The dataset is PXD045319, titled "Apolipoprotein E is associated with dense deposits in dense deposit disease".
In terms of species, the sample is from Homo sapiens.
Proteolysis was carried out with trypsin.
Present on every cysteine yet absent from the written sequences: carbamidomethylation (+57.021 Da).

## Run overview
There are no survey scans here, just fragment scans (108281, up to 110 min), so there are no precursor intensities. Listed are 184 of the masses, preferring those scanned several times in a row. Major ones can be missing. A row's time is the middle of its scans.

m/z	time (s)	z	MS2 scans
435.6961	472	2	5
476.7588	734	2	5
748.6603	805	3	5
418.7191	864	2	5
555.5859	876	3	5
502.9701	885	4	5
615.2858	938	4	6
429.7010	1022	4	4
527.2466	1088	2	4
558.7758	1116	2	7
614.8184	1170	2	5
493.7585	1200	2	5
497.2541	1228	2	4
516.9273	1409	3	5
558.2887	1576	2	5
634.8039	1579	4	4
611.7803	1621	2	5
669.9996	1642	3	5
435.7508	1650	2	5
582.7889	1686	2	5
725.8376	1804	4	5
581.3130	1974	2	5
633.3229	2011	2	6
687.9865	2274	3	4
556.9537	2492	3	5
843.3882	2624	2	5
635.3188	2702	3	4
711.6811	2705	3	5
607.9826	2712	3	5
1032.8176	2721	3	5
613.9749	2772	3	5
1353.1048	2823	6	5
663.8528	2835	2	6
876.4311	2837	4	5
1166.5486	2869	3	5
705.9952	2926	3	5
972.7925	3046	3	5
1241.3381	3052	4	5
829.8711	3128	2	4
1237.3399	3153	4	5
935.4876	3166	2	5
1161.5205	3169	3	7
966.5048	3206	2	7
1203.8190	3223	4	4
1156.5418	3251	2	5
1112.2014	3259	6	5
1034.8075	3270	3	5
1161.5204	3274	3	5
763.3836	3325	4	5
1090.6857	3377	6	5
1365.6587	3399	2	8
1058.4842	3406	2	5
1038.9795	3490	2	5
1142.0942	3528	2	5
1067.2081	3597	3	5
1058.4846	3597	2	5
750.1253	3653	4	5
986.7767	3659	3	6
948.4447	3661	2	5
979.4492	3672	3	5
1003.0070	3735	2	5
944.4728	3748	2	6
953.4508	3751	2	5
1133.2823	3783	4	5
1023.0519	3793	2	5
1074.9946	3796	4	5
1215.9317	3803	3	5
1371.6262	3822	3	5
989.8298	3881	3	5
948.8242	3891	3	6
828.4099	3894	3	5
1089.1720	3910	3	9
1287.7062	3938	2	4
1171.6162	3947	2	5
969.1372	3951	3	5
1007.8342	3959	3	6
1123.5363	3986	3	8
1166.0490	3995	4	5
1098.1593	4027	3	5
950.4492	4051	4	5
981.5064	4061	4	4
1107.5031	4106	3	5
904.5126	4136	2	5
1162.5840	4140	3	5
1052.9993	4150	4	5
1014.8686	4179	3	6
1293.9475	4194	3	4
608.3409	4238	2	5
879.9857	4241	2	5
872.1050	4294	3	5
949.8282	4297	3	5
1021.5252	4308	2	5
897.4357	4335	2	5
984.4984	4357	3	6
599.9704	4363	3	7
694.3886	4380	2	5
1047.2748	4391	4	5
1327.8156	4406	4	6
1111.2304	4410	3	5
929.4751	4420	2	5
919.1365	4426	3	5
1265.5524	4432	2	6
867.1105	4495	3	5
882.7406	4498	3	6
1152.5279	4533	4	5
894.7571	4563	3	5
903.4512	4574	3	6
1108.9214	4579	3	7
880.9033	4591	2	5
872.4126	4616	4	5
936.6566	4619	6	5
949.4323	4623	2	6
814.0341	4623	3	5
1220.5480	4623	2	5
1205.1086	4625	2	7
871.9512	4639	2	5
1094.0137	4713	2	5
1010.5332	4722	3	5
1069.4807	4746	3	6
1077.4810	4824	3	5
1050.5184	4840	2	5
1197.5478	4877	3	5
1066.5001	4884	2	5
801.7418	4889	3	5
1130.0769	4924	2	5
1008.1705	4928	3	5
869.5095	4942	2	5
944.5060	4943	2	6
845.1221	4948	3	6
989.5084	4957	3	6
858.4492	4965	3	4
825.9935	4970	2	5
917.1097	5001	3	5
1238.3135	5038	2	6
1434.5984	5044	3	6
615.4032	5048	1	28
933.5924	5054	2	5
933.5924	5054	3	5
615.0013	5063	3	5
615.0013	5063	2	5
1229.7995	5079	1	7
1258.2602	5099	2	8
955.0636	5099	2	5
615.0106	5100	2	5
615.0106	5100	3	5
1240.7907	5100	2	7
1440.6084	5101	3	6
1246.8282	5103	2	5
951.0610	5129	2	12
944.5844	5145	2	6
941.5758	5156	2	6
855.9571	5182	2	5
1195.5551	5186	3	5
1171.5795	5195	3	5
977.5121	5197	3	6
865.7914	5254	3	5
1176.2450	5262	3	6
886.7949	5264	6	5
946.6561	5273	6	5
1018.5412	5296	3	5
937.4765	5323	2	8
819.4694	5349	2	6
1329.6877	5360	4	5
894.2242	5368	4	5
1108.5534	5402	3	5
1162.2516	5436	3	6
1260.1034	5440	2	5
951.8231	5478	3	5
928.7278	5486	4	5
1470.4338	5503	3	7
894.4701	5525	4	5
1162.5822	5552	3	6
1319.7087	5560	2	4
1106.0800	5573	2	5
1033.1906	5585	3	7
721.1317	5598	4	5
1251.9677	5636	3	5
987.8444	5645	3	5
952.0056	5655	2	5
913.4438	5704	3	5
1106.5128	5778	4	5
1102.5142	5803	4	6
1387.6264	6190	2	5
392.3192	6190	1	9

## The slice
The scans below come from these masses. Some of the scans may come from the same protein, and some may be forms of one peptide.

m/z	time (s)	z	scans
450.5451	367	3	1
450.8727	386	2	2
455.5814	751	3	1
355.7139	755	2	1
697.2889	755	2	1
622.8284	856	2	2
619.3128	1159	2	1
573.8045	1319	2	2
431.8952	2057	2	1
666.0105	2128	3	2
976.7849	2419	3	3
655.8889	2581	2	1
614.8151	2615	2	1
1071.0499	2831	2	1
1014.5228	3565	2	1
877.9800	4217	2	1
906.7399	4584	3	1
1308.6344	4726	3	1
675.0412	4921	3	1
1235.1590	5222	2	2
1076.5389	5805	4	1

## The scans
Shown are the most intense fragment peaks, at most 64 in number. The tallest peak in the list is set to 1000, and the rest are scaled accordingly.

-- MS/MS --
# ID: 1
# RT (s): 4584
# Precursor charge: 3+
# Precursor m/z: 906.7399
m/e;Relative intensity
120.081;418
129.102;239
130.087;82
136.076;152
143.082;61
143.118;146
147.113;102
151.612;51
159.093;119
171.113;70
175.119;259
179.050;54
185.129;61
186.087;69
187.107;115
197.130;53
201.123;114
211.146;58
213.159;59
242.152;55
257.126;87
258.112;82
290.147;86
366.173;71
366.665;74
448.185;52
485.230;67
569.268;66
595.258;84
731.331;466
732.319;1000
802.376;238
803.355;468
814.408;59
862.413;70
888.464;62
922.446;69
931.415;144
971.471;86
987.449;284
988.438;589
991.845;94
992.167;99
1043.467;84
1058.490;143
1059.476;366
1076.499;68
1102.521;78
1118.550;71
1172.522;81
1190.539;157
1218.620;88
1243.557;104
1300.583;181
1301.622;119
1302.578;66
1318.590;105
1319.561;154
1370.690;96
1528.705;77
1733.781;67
Peptide: FGQDFSTFLEAGVEMAGQAPSQ[Deamidated]EDR, probability 65% or FGQDFSTFLEAGVEMAGQ[Deamidated]APSQEDR, probability 25%
Annotation (best match): Imm-F 120.081, y1 175.119, internal GQ 186.087, internal AGQ 257.126, internal EAG 258.112, y2 290.147, y6^2 366.665, b4 448.185, b5 595.258, y6 732.319, y7 803.355, y8 931.415, y9 988.438, y10 1059.476, b10 1172.522, b11 1243.557, b12 1300.583, y12 1319.561, b14 1528.705

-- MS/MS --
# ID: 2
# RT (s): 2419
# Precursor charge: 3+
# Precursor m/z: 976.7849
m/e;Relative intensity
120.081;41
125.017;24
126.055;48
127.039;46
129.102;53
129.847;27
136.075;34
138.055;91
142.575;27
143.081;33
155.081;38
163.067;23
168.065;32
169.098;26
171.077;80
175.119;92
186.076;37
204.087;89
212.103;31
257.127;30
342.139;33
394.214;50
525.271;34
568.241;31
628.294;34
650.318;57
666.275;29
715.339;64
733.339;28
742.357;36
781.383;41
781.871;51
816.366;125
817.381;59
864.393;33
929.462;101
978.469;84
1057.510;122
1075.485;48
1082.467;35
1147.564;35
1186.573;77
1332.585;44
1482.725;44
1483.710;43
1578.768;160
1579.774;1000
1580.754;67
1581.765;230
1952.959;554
Peptide: SGASGPENFQVGSMPPAQQ[Deamidated]QITSGQMHR, probability 80% or SGASGPENFQVGSMPPAQQQ[Deamidated]ITSGQMHR, probability 5% or another sequence or form, probability 15%
Annotation (best match): Imm-F 120.081, internal GP 155.081, internal PA 169.098, y1 175.119, b5-18 342.139, b7-18 568.241, y5 628.294, y6 715.339, y13-17^2 733.339, y14-18^2 781.383, y14-17^2 781.871, y7 816.366, y8 929.462, y9 1057.510, y10 1186.573, y13 1482.725, y14 1579.774

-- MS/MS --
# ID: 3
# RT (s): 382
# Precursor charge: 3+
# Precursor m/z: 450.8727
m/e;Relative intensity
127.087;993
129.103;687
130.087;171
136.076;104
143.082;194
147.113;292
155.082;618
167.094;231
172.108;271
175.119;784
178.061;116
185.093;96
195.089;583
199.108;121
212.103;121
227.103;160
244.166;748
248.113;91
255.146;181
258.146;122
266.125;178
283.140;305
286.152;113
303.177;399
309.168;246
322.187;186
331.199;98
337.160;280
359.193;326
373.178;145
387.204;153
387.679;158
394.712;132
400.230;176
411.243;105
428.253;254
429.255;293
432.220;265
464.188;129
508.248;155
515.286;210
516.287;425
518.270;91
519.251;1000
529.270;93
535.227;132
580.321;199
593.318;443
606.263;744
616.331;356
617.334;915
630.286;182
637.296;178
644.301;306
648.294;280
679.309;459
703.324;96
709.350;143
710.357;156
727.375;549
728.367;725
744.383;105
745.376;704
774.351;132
Peptide: AAGHPGDPESQ[Deamidated]QR, probability 95%
Annotation: b2 143.082, a3 172.108, y1 175.119, internal AGH 266.125, y2-17 286.152, y2 303.177, a4 309.168, b4 337.160, y6^2 373.178, y3 432.220, y4 519.251, b7 606.263, y5-18 630.286, y5 648.294

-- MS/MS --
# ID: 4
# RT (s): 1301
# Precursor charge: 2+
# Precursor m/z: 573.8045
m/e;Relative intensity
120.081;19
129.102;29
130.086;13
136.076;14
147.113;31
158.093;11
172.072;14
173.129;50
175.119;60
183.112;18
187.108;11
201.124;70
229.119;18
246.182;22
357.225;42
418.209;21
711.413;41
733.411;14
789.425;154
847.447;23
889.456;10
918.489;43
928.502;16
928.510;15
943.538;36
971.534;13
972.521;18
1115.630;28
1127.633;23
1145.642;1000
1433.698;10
Peptide: EVANSTAN[Deamidated]LVK, probability 80% or another sequence or form, probability 20%
Annotation: y1-18 129.102, y1-17 130.086, y1 147.113, a2 201.124, b2 229.119, y2 246.182, y7 733.411, y8 847.447, y9 918.489

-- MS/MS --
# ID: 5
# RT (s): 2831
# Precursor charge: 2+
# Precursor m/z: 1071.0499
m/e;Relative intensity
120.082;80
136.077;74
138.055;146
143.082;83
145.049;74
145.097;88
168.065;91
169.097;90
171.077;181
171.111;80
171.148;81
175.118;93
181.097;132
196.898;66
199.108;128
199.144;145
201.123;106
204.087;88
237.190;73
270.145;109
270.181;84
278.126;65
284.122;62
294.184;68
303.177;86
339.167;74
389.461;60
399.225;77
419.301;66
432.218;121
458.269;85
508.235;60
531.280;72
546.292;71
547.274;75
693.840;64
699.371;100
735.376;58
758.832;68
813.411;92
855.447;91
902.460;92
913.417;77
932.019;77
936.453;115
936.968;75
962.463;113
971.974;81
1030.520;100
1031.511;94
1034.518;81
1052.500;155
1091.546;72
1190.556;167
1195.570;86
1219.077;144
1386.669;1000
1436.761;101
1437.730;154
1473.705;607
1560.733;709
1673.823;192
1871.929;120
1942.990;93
Peptide: VVAPTISSPVCQEQ[Deamidated]LVEAGR, probability 90%
Annotation: internal AP 169.097, internal VA 171.111, a2 171.148, y1 175.118, internal PT-18 181.097, internal PT 199.108, b2 199.144, internal IS 201.123, internal APT 270.145, b3 270.181, y3 303.177, internal PTIS 399.225, y4 432.218, y5 531.280, y12^2 693.840, y8 902.460, y17^2 936.453, y18^2 971.974, y9 1030.520, y10 1190.556, y12 1386.669, y13 1473.705, y14 1560.733, y15 1673.823, y17 1871.929, y18 1942.990

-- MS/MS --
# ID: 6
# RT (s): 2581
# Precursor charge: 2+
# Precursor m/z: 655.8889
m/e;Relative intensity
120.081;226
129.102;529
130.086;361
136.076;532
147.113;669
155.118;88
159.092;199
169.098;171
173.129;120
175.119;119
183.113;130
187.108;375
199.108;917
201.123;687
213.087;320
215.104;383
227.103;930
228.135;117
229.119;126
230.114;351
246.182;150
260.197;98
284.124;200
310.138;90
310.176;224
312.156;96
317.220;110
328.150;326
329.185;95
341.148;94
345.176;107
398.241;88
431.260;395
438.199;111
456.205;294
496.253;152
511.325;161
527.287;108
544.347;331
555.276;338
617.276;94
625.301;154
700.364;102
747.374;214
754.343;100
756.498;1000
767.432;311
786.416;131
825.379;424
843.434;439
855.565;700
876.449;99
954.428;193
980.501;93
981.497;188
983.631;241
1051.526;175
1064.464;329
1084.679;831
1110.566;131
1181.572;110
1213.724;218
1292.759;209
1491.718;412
Peptide: PETQVVLINAVK, probability 99%
Annotation: y1-18 129.102, y1-17 130.086, y1 147.113, a2 199.108, b2 227.103, internal QV 228.135, internal TQ 230.114, y2 246.182, b3-18 310.138, y3 317.220, b3 328.150, internal INAV 398.241, y4 431.260, b4-18 438.199, b4 456.205, y5 544.347, b5 555.276, y7 756.498, b7 767.432, y8 855.565, y9 983.631, y10 1084.679, y11 1213.724

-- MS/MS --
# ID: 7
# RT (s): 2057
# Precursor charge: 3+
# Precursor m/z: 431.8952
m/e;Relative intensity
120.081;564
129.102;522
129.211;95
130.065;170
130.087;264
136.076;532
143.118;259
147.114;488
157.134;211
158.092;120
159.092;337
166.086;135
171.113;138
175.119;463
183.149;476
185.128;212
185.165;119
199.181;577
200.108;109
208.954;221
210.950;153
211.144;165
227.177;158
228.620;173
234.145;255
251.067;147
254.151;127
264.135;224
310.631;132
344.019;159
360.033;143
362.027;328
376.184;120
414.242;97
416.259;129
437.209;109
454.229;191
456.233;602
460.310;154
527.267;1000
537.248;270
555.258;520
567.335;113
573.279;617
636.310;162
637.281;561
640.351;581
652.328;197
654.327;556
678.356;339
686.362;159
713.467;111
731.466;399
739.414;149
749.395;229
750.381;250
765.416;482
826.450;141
Peptide: PPSWSVLAGHSR, probability 99%
Annotation: y1-17 158.092, Imm-W 159.092, y1 175.119, y3^2 200.108, y4^2 228.620, a3 254.151, y5^2 264.135, y4 456.233, y5 527.267, b5-18 537.248, b5 555.258, b6-18 636.310, y6 640.351, b6 654.327, y7 739.414, b7-18 749.395, y8 826.450

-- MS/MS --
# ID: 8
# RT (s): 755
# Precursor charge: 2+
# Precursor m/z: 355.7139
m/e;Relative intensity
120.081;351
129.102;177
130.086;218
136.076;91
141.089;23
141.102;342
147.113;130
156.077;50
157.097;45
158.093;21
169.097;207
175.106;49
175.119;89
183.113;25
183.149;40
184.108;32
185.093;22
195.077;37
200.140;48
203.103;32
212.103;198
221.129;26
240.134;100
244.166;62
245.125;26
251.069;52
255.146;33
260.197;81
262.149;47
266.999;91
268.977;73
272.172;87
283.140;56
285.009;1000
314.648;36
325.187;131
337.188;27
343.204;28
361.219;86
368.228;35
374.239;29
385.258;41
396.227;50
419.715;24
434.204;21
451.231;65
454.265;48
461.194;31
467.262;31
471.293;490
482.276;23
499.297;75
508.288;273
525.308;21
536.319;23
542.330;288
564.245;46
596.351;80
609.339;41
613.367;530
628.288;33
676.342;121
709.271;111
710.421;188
Peptide: PAAPNLK, probability 99%
Annotation: y1-18 129.102, y1-17 130.086, a2 141.102, y1 147.113, b2 169.097, b3 240.134, y2 260.197, internal APN 283.140, internal PNL 325.187, b4 337.188, y3 374.239, internal APNL 396.227, b5-17 434.204, b5 451.231, y4-17 454.265, y4 471.293, y5-17 525.308, y5 542.330, y6 613.367, parent 710.421

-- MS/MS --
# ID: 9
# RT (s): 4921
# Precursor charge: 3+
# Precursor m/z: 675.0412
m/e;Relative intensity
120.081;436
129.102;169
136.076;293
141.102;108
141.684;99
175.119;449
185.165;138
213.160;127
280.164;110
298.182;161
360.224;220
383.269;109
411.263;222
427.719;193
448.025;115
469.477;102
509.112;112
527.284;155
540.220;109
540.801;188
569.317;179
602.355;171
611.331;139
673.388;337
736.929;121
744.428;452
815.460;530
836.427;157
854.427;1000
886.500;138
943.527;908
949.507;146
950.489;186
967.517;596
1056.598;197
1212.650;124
Peptide: PTVIAENELLGAAAAIEAAAK, probability 99%
Annotation: y1-18 129.102, internal VI-28 185.165, internal VI 213.160, b3-18 280.164, b3 298.182, y4 360.224, a4 383.269, b4 411.263, y6 602.355, b6 611.331, y7 673.388, y8 744.428, y9 815.460, b8-18 836.427, b8 854.427, y10 886.500, y11 943.527, b9-18 949.507, b9-17 950.489, b9 967.517, y12 1056.598

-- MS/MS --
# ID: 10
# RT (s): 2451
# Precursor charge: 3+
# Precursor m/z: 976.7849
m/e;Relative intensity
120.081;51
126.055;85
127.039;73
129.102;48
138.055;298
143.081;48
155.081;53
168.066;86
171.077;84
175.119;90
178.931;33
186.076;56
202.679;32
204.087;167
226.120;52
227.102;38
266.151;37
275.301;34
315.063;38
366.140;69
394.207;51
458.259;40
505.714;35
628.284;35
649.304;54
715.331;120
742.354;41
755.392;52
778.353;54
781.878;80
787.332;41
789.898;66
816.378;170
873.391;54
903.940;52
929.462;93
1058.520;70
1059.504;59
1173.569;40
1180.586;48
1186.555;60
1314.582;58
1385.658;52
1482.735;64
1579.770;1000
Peptide: SGASGPENFQVGSMPPAQQQ[Deamidated]ITSGQMHR, probability 75% or SGASGPENFQVGSMPPAQQ[Deamidated]QITSGQMHR, probability 15%
Annotation (best match): Imm-F 120.081, internal GP 155.081, y1 175.119, internal PE 227.102, internal PPA 266.151, internal PPAQ 394.207, y11-17^2 649.304, y6 715.331, y14-17^2 781.878, y7 816.378, y8 929.462, y10 1186.555, y12 1385.658, y14 1579.770

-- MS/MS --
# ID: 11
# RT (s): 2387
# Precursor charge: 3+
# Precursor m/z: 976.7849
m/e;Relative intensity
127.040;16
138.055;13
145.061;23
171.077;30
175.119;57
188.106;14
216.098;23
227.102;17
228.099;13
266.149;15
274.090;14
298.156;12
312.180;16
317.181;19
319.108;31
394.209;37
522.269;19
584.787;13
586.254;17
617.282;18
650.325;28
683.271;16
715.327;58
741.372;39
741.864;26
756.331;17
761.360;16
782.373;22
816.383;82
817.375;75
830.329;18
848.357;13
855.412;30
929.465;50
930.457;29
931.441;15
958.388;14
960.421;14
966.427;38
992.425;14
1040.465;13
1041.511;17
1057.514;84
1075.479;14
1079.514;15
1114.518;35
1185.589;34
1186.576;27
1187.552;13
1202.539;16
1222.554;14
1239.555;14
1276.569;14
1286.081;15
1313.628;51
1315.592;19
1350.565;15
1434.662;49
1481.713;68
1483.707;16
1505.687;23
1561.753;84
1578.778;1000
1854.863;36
Peptide: SGASGPEN[Deamidated]FQVGSMPPAQQQITSGQMHR, probability 50% or SGASGPENFQ[Deamidated]VGSMPPAQQQITSGQMHR, probability 40%
Annotation (best match): b2 145.061, y1 175.119, a3 188.106, b3 216.098, internal PE 227.102, internal PPA 266.149, y2 312.180, internal PPAQ 394.209, internal PPAQQ 522.269, y10-17^2 584.787, b7 586.254, internal PPAQQQ 650.325, b8-18 683.271, y6 715.327, y13^2 741.372, y7 816.383, b9-18 830.329, b9 848.357, y15^2 855.412, y8 929.465, b10-18 958.388, y9 1057.514, b11 1075.479, y20^2 1114.518, y10 1185.589, y23-17^2 1276.569, y11 1313.628, b14 1350.565, y13 1481.713, y14-17 1561.753, y14 1578.778

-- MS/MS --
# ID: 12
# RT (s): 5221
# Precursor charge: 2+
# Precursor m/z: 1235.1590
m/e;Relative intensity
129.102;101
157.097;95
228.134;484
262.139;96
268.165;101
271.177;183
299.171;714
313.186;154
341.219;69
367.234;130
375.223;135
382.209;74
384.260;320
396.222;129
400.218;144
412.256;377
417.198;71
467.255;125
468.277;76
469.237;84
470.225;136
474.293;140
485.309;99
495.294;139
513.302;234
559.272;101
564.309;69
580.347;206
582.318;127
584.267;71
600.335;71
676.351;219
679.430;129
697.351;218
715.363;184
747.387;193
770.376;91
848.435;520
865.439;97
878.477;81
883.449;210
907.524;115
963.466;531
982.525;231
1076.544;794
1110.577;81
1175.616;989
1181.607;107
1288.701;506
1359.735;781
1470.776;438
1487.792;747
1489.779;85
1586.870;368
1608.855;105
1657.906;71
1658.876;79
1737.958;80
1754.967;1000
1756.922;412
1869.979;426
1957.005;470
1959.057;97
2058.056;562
Peptide: GVAALTSDPAVQAIVLDTASDVLDK, probability 99%
Annotation: a2 129.102, b2 157.097, b3 228.134, y2 262.139, internal PAV 268.165, a4 271.177, b4 299.171, internal QAI 313.186, y3 375.223, a5 384.260, internal PAVQ 396.222, b5 412.256, internal LTSD 417.198, y4 474.293, a6 485.309, b6-18 495.294, b6 513.302, internal PAVQAI 580.347, b7-18 582.318, b7 600.335, y6 676.351, b8-18 697.351, b8 715.363, y7 747.387, y8 848.435, b10-18 865.439, b10 883.449, y9 963.466, b11 982.525, y10 1076.544, b12 1110.577, y11 1175.616, b13 1181.607, y12 1288.701, y13 1359.735, y14-17 1470.776, y14 1487.792, y15 1586.870, y16 1657.906, y17 1754.967, y18 1869.979, y19 1957.005, y20 2058.056

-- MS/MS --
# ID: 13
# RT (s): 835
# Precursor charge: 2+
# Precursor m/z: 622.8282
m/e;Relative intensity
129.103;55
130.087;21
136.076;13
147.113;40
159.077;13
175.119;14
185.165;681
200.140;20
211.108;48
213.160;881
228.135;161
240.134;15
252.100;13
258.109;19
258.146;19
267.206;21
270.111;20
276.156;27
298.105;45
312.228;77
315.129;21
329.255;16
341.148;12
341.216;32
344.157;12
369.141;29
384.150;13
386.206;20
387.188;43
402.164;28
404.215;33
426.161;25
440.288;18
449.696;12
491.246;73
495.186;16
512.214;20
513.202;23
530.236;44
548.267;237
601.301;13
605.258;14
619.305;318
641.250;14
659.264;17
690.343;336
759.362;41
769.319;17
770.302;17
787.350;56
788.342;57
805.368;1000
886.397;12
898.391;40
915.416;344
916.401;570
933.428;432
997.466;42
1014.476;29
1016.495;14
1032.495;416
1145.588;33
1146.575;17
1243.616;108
Peptide: VLVQN[Deamidated]AAGSQEK, probability 99%
Annotation: y1-18 129.103, y1-17 130.087, y1 147.113, a2 185.165, internal VQ-28 200.140, b2 213.160, internal VQ 228.135, internal QE 258.109, y2-18 258.146, y2 276.156, b3 312.228, internal QN[Deamidated]A 315.129, internal LVQ 341.216, internal AGSQ 344.157, y3-18 386.206, y3-17 387.188, internal GSQE 402.164, y3 404.215, b4 440.288, y4 491.246, y5 548.267, y6 619.305, y7 690.343, y8-17 788.342, y8 805.368, y9-18 915.416, y9-17 916.401, y9 933.428, y10 1032.495, y11 1145.588

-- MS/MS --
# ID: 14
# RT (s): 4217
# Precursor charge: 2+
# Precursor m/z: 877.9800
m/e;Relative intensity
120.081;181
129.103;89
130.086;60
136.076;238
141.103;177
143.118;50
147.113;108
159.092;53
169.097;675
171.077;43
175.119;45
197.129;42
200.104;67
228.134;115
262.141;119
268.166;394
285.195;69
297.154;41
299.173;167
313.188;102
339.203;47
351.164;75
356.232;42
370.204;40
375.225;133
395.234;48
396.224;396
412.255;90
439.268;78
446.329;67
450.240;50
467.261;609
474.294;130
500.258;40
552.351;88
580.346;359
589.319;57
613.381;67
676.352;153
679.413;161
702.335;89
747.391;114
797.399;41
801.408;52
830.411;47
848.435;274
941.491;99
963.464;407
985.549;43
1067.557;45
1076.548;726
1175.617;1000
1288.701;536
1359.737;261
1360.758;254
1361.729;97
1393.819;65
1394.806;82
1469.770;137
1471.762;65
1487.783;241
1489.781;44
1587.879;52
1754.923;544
Relative to scan 12, the neutral mass is about 714.36 Da lighter. Shared peaks include that scan's y6, y7, y8, y9, y10, y11, y12 and y13. Shifted by that mass: scan 12's b10 to 169.097 (b2 here), b11 to 268.166 (b3 here), b12 to 396.224 (b4 here), b13 to 467.261 (b5 here).
Peptide: PAVQAIVLDTASDVLDK, probability 99%
Annotation: y1-18 129.103, y1-17 130.086, a2 141.103, y1 147.113, b2 169.097, internal QA 200.104, internal VQ 228.134, y2 262.141, b3 268.166, internal AVQ 299.173, internal QAI 313.188, y3 375.225, b4 396.224, internal VQAI 412.255, a5 439.268, b5-17 450.240, b5 467.261, y4 474.294, a6 552.351, b6 580.346, y5 589.319, y6 676.352, b7 679.413, y7 747.391, y8 848.435, y9 963.464, y10 1076.548, y11 1175.617, y12 1288.701, y13 1359.737

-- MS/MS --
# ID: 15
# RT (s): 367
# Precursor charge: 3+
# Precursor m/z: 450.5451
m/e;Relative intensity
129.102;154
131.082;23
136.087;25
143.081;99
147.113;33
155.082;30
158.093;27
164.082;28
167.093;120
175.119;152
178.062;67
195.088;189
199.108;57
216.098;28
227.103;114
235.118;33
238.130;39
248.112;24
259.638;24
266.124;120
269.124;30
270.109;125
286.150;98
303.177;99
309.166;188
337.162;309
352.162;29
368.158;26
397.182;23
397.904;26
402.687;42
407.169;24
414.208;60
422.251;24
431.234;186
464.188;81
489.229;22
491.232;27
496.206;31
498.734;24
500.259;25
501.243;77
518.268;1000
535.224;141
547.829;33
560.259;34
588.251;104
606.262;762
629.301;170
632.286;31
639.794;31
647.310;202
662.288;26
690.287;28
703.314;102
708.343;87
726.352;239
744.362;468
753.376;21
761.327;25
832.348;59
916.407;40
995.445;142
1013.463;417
Relative to scan 3, the neutral mass is about 0.98 Da lighter. The peaks in common include scan 3's b2, b4, b7, y1 and y2. Shifted by that mass: that scan's y3 to 431.234, y4 to 518.268, y5 to 647.310.
Peptide: AAGHPGDPESQQR, probability 99%
Annotation: b2 143.081, internal PG 155.082, y1-17 158.093, internal GH-28 167.093, y1 175.119, internal GH 195.088, internal PE-28 199.108, internal SQ 216.098, internal PE 227.103, internal HP 235.118, y4^2 259.638, internal AGH 266.124, internal PGD 270.109, y2-17 286.150, y2 303.177, a4 309.166, b4 337.162, b8^2 352.162, internal HPGD 407.169, y3-17 414.208, y3 431.234, b6 491.232, internal PGDPE 496.206, y4-18 500.259, y4-17 501.243, y4 518.268, b12^2 588.251, b7 606.262, y5-18 629.301, y12^2 639.794, y5 647.310, b8 703.314, y6-18 726.352, y6 744.362, b9 832.348, y8 916.407, y9-18 995.445, y9 1013.463

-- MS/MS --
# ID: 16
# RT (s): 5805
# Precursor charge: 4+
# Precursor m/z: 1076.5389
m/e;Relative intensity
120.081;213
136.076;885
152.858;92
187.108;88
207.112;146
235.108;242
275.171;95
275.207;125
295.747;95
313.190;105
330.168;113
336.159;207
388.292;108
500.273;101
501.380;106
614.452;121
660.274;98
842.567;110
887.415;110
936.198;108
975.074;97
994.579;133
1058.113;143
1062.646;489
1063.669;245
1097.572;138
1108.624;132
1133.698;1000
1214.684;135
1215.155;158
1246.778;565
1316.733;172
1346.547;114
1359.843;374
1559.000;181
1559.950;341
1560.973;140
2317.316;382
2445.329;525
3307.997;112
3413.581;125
Peptide: SFTLDFGDYQDGYYSVQTTEGEQIAQLIAGYIDIILKK, probability 90%
Annotation: Imm-F 120.081, Imm-Y 136.076, internal SV 187.108, a2 207.112, b2 235.108, y2 275.207, internal TLD 330.168, b3 336.159, y3 388.292, y4 501.380, y5 614.452, y7 842.567, y19^2 1058.113, y9 1062.646, y20^2 1108.624, y10 1133.698, y22-17^2 1214.684, y11 1246.778, b12 1346.547, y12 1359.843, y21 2317.316, y22 2445.329

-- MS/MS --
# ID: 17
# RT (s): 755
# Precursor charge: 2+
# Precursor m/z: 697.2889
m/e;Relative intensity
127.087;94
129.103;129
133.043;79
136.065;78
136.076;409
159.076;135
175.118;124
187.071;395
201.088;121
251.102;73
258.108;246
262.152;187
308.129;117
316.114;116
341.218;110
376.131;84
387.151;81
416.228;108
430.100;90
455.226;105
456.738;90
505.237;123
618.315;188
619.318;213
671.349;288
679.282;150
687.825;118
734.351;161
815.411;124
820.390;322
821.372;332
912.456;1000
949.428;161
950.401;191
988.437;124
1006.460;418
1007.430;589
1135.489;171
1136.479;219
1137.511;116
Peptide: none found

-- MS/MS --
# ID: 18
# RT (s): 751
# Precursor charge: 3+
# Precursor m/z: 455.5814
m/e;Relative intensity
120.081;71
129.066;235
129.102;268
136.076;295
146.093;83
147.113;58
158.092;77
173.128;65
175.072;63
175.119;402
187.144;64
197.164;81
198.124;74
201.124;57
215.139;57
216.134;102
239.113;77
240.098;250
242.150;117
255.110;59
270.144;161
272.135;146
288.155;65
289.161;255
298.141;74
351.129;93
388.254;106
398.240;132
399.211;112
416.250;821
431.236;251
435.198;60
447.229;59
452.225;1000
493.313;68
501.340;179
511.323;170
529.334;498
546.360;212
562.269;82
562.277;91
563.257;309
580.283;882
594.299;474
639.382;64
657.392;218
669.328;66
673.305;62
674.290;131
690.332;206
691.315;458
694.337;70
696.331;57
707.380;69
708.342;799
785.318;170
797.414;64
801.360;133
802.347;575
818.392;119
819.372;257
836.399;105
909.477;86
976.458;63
Peptide: KSTVLQQQYNR, probability 99%
Annotation: Imm-Y 136.076, y1-17 158.092, internal TV-28 173.128, y1 175.119, b2-18 198.124, internal TV 201.124, b2 216.134, internal LQ 242.150, internal STV-18 270.144, y2-17 272.135, internal STV 288.155, y2 289.161, a4 388.254, b4-18 398.240, b4 416.250, y3-17 435.198, y3 452.225, a5 501.340, b5-18 511.323, b5 529.334, y4-18 562.269, y4-17 563.257, y4 580.283, b6-18 639.382, b6 657.392, y5-17 691.315, y5 708.342, y6-17 819.372, y6 836.399

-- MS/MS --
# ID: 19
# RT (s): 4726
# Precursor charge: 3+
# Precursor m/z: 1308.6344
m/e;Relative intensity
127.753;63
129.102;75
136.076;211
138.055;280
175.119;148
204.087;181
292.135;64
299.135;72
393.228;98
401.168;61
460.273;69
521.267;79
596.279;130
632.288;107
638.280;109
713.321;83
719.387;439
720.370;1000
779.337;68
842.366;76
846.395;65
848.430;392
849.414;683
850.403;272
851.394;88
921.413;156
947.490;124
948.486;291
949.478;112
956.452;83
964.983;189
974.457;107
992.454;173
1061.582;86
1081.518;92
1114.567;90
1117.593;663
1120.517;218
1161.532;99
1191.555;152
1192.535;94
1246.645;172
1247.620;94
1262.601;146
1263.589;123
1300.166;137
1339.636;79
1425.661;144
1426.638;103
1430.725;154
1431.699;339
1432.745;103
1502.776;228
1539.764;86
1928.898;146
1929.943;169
Peptide: ALCGFTEAAAQAAYLVGVSDPNSQAGQQ[Deamidated]GLVEPTQFAR, probability 75% or ALCGFTEAAAQAAYLVGVSDPNSQAGQQGLVEPTQ[Deamidated]FAR, probability 10% or another sequence or form, probability 15%
Annotation (best match): Imm-Y 136.076, y1 175.119, internal PNS 299.135, y3 393.228, b6-18 632.288, y6 719.387, b7 779.337, y7 848.430, b9 921.413, y8 947.490, y18-17^2 956.452, y18^2 964.983, b10-18 974.457, b10 992.454, y10 1117.593, b11 1120.517, b12 1191.555, y11 1246.645, b13 1262.601, b14 1425.661, y13 1431.699, y14 1502.776

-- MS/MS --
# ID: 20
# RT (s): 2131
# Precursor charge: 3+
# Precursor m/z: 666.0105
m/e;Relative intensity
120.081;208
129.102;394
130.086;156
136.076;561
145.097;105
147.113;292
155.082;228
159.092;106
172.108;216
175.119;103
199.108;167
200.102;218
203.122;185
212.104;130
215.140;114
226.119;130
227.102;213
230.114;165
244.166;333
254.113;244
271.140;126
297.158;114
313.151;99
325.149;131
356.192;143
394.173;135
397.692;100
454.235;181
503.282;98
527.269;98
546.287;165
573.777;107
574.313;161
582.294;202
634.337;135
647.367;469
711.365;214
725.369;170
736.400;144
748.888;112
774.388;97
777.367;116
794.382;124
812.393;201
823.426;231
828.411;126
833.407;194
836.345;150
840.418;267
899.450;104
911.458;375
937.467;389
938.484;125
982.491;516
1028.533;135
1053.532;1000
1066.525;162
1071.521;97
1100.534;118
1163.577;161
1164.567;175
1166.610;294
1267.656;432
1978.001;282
Peptide: QAAASATQTIAAAQ[Deamidated]HAASTPK, probability 99%
Annotation: y1-18 129.102, y1-17 130.086, y1 147.113, a2 172.108, internal TP 199.108, b2 200.102, internal TQ-18 212.104, internal TI 215.140, internal TQ 230.114, y2 244.166, b3-17 254.113, b3 271.140, b4-17 325.149, y7^2 356.192, y5 503.282, y11^2 527.269, y6 574.313, y13^2 634.337, y15^2 748.888, b9-18 812.393, y8 840.418, y9 911.458, y10 982.491, y11 1053.532, y12 1166.610, y13 1267.656

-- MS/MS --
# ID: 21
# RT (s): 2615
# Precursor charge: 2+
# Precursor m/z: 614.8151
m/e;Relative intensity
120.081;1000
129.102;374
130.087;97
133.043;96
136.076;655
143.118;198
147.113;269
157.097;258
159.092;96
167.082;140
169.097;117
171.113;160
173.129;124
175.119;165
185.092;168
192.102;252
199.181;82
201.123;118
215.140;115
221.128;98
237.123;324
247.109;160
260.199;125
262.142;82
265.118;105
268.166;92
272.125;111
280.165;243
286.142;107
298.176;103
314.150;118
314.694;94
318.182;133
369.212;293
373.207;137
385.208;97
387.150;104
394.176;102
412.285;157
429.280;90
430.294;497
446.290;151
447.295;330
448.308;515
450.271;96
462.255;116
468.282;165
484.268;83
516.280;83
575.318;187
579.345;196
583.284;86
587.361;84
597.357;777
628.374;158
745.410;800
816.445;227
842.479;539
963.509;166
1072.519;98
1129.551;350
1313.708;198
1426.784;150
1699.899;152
Peptide: VGDDPAVWQ[Deamidated]LK, probability 98%
Annotation: a2 129.102, y1-17 130.087, y1 147.113, b2 157.097, Imm-W 159.092, y2 260.199, internal PAV 268.166, b3 272.125, b4 387.150, y4 575.318, internal PAVWQ[Deamidated] 583.284, y6 745.410, y7 842.479, y9 1072.519, y10 1129.551

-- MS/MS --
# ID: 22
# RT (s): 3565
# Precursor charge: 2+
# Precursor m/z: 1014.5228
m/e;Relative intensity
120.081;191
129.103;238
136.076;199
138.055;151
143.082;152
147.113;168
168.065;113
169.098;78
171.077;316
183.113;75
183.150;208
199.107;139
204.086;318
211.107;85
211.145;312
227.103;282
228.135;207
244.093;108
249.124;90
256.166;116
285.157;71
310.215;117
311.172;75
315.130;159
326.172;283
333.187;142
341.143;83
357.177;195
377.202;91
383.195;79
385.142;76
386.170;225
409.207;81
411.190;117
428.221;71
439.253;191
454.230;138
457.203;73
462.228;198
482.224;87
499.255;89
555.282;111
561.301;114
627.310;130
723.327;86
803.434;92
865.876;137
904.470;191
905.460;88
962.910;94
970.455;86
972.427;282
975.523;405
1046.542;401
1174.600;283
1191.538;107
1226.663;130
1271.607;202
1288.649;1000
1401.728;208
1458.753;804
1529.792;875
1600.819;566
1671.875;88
Peptide: LNEAAAGLNQAATELVQ[Deamidated]ASR, probability 99%
Annotation: internal AA 143.082, b2-17 211.107, b2 228.135, internal NE 244.093, internal GLN 285.157, internal NEA 315.130, y3 333.187, b3 357.177, internal NEAA 386.170, b4-17 411.190, b4 428.221, y4 462.228, b5-17 482.224, b5 499.255, y5 561.301, b7 627.310, y7 803.434, y8 904.470, y9 975.523, y10 1046.542, y11 1174.600, y12-17 1271.607, y12 1288.649, y13 1401.728, y14 1458.753, y15 1529.792, y16 1600.819, y17 1671.875

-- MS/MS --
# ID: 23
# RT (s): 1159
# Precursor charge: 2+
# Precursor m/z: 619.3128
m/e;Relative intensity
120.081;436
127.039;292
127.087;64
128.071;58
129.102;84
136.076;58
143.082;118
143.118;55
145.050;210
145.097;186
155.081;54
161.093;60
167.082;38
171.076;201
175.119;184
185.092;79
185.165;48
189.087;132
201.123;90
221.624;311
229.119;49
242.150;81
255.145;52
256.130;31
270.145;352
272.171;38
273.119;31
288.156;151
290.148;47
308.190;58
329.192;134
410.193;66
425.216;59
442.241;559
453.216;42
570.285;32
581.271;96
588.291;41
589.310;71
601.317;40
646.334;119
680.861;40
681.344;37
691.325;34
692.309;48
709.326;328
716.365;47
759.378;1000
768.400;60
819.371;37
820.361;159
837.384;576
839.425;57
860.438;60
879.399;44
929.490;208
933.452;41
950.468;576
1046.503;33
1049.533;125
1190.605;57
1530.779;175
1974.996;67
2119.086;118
Peptide: STVLQQQYN[Deamidated]R, probability 99%
Annotation: Imm-Y 136.076, a2 161.093, b2-18 171.076, y1 175.119, b2 189.087, b3-18 270.145, y2-17 273.119, b3 288.156, y2 290.148, y3 453.216, y4 581.271, y5-17 692.309, y5 709.326, b7-17 768.400, y6-17 820.361, y6 837.384, y7-17 933.452, y7 950.468, y8 1049.533

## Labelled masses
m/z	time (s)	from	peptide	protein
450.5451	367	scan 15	AAGHPGDPESQQR	TLN1
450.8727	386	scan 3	AAGHPGDPESQ[Deamidated]QR	TLN1
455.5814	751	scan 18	KSTVLQQQYNR	TLN1
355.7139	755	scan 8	PAAPNLK	TLN1
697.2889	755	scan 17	unlabelled	-
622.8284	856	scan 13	VLVQN[Deamidated]AAGSQEK	TLN1
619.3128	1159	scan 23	STVLQQQYN[Deamidated]R	TLN1
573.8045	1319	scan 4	EVANSTAN[Deamidated]LVK (uncertain)	TLN1 (or a close relative), if the peptide is right
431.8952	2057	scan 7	PPSWSVLAGHSR	TLN1
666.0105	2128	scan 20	QAAASATQTIAAAQ[Deamidated]HAASTPK	TLN1
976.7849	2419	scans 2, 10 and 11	SGASGPENFQVGSMPPAQQ[Deamidated]QITSGQMHR (site uncertain)	TLN1
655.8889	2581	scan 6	PETQVVLINAVK	TLN1
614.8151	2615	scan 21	VGDDPAVWQ[Deamidated]LK	TLN1
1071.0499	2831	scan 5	VVAPTISSPVCQEQ[Deamidated]LVEAGR	TLN1
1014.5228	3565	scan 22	LNEAAAGLNQAATELVQ[Deamidated]ASR	TLN1
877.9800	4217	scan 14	PAVQAIVLDTASDVLDK	TLN1
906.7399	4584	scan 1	FGQDFSTFLEAGVEMAGQAPSQ[Deamidated]EDR (site uncertain)	TLN1
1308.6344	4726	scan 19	ALCGFTEAAAQAAYLVGVSDPNSQAGQQ[Deamidated]GLVEPTQFAR (site uncertain)	TLN1
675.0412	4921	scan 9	PTVIAENELLGAAAAIEAAAK	TLN1
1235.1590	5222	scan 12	GVAALTSDPAVQAIVLDTASDVLDK	TLN1
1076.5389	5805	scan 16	SFTLDFGDYQDGYYSVQTTEGEQIAQLIAGYIDIILKK	TLN1

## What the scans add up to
- Scans 1, 2, 3, 5, 6, 7, 8, 9, 10, 11, 12, 13, 14, 15, 16, 18, 19, 20, 21, 22 and 23: 18 peptides of Talin-1 (TLN1, Q9Y490). These scans cover residues 365-402, 428-438, 455-482, 722-741, 923-943, 1137-1161, 1172-1184, 1242-1261, 1274-1298, 1326-1332, 1432-1469, 1627-1638, 2032-2043, 2074-2085, 2105-2115 and 2301-2321 of its 2541 residues. Scan 4 may belong here too.